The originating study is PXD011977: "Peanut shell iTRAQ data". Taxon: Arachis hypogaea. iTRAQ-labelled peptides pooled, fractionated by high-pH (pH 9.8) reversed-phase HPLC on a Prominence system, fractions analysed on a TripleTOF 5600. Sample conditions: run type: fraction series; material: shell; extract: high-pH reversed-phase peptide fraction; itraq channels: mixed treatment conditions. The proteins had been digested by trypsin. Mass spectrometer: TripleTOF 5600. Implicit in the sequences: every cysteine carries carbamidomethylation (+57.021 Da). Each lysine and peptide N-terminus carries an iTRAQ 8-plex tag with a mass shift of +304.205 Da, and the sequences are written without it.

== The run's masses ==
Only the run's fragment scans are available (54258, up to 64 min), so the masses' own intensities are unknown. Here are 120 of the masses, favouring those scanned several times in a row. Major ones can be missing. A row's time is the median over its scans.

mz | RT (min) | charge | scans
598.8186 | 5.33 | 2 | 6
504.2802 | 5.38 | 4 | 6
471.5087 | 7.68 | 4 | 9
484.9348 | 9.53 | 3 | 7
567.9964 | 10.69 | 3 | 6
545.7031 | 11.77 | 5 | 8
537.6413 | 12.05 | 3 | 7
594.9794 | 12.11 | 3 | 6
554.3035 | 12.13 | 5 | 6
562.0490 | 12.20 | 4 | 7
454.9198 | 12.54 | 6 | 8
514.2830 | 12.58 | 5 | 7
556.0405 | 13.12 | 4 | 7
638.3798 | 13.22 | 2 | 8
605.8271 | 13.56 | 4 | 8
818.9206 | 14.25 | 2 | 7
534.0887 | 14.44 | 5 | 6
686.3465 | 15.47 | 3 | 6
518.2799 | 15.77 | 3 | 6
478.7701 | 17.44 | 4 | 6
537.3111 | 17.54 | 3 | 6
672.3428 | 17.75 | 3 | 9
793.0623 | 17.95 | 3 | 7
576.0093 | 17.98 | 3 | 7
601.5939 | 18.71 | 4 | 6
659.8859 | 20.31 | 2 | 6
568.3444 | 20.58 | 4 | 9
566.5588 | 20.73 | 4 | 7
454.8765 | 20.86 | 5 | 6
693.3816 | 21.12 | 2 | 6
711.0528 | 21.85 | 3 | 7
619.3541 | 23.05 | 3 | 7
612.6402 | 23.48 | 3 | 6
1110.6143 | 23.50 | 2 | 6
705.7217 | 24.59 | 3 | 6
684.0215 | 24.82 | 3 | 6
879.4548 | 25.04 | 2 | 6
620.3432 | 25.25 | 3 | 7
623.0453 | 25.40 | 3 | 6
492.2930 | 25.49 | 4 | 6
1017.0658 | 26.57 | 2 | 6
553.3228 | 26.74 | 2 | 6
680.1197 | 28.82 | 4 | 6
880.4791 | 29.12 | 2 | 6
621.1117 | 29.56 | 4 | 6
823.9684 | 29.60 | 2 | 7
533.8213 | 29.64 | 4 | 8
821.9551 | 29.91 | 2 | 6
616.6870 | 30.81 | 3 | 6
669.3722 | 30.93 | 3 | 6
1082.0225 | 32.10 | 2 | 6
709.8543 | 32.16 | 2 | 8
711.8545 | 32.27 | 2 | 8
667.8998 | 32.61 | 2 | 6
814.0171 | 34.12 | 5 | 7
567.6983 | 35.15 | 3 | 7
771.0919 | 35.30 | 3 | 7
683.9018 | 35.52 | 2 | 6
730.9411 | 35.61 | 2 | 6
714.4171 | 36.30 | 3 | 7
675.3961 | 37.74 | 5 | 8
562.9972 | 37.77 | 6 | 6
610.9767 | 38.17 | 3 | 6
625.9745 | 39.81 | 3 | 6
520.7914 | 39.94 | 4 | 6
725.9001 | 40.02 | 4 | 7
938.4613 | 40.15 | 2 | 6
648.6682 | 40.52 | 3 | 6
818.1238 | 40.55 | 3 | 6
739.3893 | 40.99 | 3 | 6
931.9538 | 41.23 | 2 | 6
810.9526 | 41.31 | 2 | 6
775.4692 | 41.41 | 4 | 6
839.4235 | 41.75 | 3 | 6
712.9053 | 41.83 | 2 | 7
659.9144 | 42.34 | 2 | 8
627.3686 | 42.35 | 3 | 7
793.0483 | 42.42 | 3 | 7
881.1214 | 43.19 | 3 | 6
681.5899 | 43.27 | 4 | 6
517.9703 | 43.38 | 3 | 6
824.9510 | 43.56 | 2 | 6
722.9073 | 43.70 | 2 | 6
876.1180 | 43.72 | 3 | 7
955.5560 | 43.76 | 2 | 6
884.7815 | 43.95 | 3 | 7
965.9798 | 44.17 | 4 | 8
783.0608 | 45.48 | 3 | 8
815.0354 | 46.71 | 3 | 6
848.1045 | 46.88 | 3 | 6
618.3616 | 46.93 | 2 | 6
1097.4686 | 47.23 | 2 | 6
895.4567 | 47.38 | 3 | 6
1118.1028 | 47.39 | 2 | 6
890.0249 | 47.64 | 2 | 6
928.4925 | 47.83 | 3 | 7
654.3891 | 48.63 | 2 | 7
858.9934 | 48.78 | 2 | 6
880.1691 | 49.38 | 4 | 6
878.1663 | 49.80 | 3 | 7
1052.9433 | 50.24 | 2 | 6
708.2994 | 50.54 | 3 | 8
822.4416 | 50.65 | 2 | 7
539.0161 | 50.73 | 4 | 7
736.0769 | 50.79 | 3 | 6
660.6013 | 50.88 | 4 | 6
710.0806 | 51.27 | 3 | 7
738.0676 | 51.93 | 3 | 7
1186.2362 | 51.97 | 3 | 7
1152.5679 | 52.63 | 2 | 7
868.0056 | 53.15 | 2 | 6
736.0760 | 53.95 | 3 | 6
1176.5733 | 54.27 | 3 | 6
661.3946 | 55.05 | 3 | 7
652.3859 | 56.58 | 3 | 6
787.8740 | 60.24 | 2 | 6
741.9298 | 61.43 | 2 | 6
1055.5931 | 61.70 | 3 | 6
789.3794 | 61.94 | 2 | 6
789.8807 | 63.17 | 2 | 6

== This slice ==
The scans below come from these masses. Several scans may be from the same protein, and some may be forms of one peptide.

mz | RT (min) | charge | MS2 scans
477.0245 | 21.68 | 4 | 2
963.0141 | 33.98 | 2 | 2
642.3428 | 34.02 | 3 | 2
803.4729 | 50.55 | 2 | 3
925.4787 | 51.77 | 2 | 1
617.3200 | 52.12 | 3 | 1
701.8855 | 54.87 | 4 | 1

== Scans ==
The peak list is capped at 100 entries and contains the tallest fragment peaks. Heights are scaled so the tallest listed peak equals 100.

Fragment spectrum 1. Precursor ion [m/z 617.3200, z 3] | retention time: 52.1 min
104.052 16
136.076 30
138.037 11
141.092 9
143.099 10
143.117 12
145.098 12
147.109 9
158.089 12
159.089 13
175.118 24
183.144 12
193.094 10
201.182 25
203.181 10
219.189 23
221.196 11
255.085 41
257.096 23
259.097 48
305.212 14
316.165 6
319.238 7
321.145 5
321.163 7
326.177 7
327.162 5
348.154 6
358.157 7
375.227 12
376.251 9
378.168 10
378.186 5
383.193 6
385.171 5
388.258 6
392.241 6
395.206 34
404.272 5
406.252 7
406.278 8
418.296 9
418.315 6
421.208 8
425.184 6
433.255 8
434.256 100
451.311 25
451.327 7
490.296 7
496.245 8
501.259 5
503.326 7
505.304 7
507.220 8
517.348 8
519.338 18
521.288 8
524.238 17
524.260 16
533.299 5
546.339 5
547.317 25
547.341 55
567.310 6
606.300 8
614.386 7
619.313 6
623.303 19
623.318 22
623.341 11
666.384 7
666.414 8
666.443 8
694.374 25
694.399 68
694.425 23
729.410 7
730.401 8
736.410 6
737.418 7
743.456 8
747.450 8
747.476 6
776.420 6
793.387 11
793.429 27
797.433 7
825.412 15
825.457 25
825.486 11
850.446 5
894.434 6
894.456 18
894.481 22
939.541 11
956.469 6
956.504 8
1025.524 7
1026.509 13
ID: ELFMMTGLVEGYR
Conf.: 99%
Close rivals: nothing close
Peak assignments: 104.052 immonium M; 136.076 immonium Y; 175.118 y1; 305.212 intact tag; 395.206 y3; 406.252 a1; 434.256 b1; 507.220 y4-NH3; 519.338 a2; 524.238 y4; 547.341 b2; 606.300 y5-NH3; 623.318 y5; 666.414 a3; 694.399 b3; 736.410 y6; 793.429 y7; 825.457 b4; 894.456 y8; 956.504 b5; 1025.524 y9

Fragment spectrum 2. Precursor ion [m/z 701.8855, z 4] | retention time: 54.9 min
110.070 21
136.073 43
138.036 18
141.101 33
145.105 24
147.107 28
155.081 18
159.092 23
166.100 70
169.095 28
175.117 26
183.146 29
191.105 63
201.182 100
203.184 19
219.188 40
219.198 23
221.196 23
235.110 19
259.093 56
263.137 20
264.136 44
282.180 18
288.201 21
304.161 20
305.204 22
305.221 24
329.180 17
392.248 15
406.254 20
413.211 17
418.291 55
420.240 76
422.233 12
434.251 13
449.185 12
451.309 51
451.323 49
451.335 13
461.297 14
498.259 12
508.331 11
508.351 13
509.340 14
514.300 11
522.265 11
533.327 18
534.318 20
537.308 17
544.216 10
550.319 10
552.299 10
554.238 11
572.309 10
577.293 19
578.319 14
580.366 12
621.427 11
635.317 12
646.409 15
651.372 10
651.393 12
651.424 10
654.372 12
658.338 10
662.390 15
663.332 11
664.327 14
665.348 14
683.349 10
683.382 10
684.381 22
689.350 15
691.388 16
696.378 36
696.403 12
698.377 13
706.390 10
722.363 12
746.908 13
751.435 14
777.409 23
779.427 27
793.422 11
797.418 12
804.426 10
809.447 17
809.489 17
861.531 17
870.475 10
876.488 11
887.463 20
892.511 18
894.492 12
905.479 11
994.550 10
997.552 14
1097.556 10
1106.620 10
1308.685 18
ID: no confident match

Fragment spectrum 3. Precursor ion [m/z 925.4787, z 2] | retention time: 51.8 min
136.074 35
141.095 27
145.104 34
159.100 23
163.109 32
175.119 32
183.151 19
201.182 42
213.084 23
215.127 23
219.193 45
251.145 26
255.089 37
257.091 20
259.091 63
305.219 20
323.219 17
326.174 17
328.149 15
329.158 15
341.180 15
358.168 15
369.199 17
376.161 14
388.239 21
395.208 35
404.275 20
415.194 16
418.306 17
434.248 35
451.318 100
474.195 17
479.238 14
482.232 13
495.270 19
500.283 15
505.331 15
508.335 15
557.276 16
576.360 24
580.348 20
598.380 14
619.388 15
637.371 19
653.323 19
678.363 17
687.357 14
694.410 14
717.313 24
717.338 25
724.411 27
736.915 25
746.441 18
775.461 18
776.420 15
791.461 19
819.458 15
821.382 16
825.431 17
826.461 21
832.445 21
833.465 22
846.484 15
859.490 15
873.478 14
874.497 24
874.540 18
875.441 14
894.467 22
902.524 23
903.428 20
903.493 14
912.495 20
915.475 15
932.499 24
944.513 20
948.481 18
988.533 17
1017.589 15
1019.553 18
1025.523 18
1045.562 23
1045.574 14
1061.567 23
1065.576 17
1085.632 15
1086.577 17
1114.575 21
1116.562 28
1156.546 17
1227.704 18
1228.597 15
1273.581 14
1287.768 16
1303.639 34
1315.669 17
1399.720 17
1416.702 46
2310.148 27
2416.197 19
Same neutral mass as scan 1, at another charge and at about the same time. The peaks in common include scan 1's b1, b3, y1, y3, y8 and y9.
ID: ELFMMTGLVEGYR
Conf.: 90%
Close rivals: nothing close
Peak assignments: 136.074 immonium Y; 175.119 y1; 395.208 y3; 434.248 b1; 694.410 b3; 894.467 y8; 1025.523 y9; 1114.575 b7; 1156.546 y10; 1303.639 y11; 1416.702 y12

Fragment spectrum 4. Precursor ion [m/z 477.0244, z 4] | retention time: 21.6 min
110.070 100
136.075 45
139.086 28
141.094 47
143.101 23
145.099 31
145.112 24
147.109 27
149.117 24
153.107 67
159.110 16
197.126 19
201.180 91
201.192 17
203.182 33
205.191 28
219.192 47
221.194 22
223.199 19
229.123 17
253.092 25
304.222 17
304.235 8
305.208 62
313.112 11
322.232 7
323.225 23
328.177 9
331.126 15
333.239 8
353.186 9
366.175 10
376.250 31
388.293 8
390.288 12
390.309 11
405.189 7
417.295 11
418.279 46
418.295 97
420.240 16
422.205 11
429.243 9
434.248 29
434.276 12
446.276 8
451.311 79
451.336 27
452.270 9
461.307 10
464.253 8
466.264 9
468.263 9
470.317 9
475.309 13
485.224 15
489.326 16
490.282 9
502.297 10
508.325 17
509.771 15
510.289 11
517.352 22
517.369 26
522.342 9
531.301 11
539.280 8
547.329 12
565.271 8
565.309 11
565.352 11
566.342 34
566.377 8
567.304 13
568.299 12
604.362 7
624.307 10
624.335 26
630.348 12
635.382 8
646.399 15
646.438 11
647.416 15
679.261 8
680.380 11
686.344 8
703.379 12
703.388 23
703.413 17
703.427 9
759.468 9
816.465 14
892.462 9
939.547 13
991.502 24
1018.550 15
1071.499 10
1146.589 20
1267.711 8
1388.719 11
ID: IVELQSDIHDK
Conf.: 99%
Close rivals: nothing close
Peak assignments: 110.070 immonium H; 366.175 int DIH; 390.309 a1; 418.295 b1; 451.311 y1; 466.264 y5(2+); 509.771 y6(2+); 517.369 b2; 566.342 y2; 630.348 y8(2+); 646.399 b3; 686.344 y9-NH3(2+); 703.413 y3; 1018.550 y6; 1146.589 y7; 1388.719 y9

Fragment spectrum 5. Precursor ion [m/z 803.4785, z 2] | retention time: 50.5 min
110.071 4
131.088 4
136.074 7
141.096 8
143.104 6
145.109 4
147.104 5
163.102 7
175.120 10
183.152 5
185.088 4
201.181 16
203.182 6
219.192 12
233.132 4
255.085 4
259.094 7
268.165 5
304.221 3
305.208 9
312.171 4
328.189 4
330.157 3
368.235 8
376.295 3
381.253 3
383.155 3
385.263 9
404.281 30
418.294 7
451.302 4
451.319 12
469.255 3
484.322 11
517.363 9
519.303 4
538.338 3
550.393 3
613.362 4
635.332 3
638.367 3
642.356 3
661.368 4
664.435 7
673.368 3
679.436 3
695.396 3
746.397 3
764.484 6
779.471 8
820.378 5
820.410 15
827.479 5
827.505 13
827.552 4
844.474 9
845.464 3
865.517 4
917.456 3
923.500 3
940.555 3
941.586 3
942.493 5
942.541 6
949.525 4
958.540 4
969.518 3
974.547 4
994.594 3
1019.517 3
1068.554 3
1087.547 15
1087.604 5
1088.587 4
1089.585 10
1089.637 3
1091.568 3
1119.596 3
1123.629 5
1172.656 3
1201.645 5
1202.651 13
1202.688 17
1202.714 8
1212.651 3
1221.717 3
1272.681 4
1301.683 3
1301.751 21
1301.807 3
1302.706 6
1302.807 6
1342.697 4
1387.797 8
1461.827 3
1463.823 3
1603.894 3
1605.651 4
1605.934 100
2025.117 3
ID: VLFDLTEVPLR
Conf.: 99%
Close rivals: nothing close
Peak assignments: 175.120 y1; 368.235 y3-NH3; 376.295 a1; 385.263 y3; 404.281 b1; 484.322 y4; 517.363 b2; 613.362 y5; 664.435 b3; 779.471 b4; 827.505 y7; 942.541 y8; 1089.585 y9; 1202.688 y10; 1221.717 b8

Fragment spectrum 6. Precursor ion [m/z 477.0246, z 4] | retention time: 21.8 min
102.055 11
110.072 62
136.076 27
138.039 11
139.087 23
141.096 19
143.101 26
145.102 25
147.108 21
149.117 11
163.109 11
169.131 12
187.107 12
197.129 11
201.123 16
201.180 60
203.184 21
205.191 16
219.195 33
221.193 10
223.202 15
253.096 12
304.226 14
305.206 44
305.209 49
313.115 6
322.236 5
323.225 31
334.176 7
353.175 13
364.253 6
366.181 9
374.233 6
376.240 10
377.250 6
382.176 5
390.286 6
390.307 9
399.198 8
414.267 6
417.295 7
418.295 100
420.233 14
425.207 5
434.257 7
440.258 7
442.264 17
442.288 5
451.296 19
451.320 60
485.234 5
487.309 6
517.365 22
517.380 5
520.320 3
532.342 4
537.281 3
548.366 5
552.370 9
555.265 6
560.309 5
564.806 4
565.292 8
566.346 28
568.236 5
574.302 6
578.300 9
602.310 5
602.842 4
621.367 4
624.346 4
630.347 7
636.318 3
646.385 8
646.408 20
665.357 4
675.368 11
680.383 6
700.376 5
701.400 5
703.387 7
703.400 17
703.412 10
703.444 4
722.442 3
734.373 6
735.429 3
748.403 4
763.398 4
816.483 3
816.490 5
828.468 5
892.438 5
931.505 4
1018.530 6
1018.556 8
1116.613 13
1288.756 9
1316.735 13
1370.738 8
Same precursor as scan 4 and at about the same time. The peaks in common include that scan's b1, b2, b3, y1, y2, y3, y6 and y8(2+).
ID: IVELQSDIHDK
Conf.: 99%
Close rivals: nothing close
Peak assignments: 102.055 immonium E; 110.072 immonium H; 390.307 a1; 418.295 b1; 451.320 y1; 517.365 b2; 564.806 y7-H2O(2+); 565.292 y7-NH3(2+); 566.346 y2; 630.347 y8(2+); 646.408 b3; 703.400 y3; 816.490 y4; 931.505 y5; 1018.556 y6; 1370.738 y9-H2O

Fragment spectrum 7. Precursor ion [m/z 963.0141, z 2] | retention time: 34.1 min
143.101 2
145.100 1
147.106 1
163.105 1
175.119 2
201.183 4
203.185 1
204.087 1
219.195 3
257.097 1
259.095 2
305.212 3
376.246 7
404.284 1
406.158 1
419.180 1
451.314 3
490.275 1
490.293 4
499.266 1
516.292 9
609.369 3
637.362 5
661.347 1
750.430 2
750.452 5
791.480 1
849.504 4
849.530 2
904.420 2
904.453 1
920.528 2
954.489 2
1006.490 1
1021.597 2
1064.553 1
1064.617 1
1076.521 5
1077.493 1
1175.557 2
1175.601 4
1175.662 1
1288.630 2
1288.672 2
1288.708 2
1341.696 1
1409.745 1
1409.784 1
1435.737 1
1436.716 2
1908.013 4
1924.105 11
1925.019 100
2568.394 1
ID: ANFLVATSWDNQVR
Conf.: 99%
Close rivals: nothing close
Peak assignments: 175.119 y1; 305.212 intact tag; 376.246 b1; 490.293 b2; 499.266 y4-NH3; 516.292 y4; 609.369 a3; 637.362 b3; 750.452 b4; 849.504 b5; 904.420 y7; 954.489 precursor-NH3(2+); 1021.597 b7; 1076.521 y9; 1175.601 y10; 1288.672 y11; 1409.745 b10; 1435.737 y12; 1925.019 precursor

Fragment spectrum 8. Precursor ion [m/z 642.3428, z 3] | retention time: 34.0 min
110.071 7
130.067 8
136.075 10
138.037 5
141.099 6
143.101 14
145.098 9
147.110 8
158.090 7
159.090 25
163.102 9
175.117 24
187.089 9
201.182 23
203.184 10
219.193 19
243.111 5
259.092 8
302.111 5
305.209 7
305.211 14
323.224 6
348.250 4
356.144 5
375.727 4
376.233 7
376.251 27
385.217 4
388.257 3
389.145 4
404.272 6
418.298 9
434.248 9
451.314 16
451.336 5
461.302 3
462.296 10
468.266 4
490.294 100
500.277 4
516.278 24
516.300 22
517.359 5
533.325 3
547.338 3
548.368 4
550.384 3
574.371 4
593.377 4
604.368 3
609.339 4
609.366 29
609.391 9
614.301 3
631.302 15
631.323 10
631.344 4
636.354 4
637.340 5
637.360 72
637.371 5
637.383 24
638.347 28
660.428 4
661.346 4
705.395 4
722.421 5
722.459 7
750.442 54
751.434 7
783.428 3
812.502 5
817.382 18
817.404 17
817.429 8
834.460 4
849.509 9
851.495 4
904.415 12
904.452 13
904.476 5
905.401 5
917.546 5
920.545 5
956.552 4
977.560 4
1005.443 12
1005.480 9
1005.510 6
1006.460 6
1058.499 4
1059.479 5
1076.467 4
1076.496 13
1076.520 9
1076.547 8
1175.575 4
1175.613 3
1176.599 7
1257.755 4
The same neutral mass as scan 7, in a different charge state and at about the same time. Shared peaks include that scan's b2, b3, b4, b5, y1, y7, y9 and y10.
ID: ANFLVATSWDNQVR
Conf.: 99%
Close rivals: nothing close
Peak assignments: 158.090 y1-NH3; 159.090 immonium W; 175.117 y1; 243.111 int NQ; 302.111 int WD; 305.211 intact tag; 348.250 a1; 376.251 b1; 385.217 y3-NH3; 389.145 int SWD; 462.296 a2; 490.294 b2; 609.366 a3; 614.301 y5-NH3; 631.323 y5; 637.360 b3; 750.442 b4; 817.404 y6; 849.509 b5; 904.415 y7; 920.545 b6; 1005.480 y8; 1058.499 y9-H2O; 1059.479 y9-NH3; 1076.520 y9; 1175.575 y10

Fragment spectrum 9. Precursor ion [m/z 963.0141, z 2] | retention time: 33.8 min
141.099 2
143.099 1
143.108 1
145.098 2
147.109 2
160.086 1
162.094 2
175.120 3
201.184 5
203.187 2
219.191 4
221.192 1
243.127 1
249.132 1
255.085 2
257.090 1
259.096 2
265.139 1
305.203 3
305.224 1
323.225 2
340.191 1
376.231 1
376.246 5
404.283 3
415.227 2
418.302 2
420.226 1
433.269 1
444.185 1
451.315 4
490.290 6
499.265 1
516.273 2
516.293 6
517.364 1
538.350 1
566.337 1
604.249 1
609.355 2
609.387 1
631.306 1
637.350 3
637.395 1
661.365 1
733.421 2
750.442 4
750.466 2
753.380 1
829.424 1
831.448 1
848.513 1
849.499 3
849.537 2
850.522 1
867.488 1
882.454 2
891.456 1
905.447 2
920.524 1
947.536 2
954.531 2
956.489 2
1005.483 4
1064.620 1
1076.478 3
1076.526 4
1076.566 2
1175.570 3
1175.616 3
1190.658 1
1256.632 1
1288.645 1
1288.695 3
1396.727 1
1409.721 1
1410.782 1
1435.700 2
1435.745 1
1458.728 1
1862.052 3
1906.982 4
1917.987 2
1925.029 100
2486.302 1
The same precursor as scan 7 and at about the same time. Shared peaks include that scan's b4, b5, b10, y1, y4, y9, y11 and y12.
ID: ANFLVATSWDNQVR
Conf.: 99%
Close rivals: nothing close
Peak assignments: 175.120 y1; 376.246 b1; 490.290 b2; 499.265 y4-NH3; 516.293 y4; 609.355 a3; 631.306 y5; 637.350 b3; 733.421 b4-NH3; 750.442 b4; 849.499 b5; 1005.483 y8; 1076.526 y9; 1175.570 y10; 1288.645 y11; 1409.721 b10; 1435.745 y12

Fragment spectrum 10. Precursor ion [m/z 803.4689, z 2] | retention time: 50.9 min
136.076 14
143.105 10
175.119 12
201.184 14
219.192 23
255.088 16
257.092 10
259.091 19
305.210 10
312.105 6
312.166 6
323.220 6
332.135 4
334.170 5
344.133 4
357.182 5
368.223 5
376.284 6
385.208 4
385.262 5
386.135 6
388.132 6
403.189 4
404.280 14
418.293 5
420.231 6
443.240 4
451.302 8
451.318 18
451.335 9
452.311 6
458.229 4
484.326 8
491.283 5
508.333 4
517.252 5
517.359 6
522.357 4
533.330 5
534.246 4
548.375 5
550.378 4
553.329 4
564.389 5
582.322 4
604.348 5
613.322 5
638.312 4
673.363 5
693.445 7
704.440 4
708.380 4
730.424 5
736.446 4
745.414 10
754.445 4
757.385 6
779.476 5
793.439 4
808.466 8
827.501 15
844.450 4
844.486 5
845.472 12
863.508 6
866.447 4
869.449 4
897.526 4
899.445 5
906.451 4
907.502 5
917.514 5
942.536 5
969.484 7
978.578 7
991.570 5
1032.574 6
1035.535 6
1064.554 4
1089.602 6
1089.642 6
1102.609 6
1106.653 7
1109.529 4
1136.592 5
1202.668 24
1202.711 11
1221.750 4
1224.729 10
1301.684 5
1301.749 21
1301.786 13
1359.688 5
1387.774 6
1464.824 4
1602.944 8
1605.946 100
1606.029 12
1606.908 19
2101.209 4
Same precursor as scan 5 and at about the same time. Shared peaks include scan 5's b4, y1, y3, y4, y7, y8, y9 and y10.
ID: VLFDLTEVPLR
Conf.: 90%
Close rivals: nothing close
Peak assignments: 175.119 y1; 368.223 y3-NH3; 376.284 a1; 385.262 y3; 404.280 b1; 484.326 y4; 517.359 b2; 779.476 b4; 827.501 y7; 942.536 y8; 1089.602 y9; 1202.668 y10; 1605.946 precursor

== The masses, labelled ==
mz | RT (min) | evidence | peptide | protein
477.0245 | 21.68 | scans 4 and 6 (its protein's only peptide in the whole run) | IVELQSDIHDK | Uncharacterized protein (A0A445DFU8) (rests on one peptide)
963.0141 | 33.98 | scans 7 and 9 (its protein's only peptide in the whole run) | ANFLVATSWDNQVR | Uncharacterized protein (A0A444WZC4) (rests on one peptide)
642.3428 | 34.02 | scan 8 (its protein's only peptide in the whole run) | ANFLVATSWDNQVR | Uncharacterized protein (A0A444WZC4) (rests on one peptide)
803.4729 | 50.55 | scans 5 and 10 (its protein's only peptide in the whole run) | VLFDLTEVPLR | C2 domain-containing protein (A0A445E1M6) (rests on one peptide)
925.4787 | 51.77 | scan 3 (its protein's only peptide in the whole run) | ELFMMTGLVEGYR | Uncharacterized protein (A0A445A4Y2) (rests on one peptide)
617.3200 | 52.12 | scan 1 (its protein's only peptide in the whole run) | ELFMMTGLVEGYR | Uncharacterized protein (A0A445A4Y2) (rests on one peptide)
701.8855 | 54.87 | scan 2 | no label | -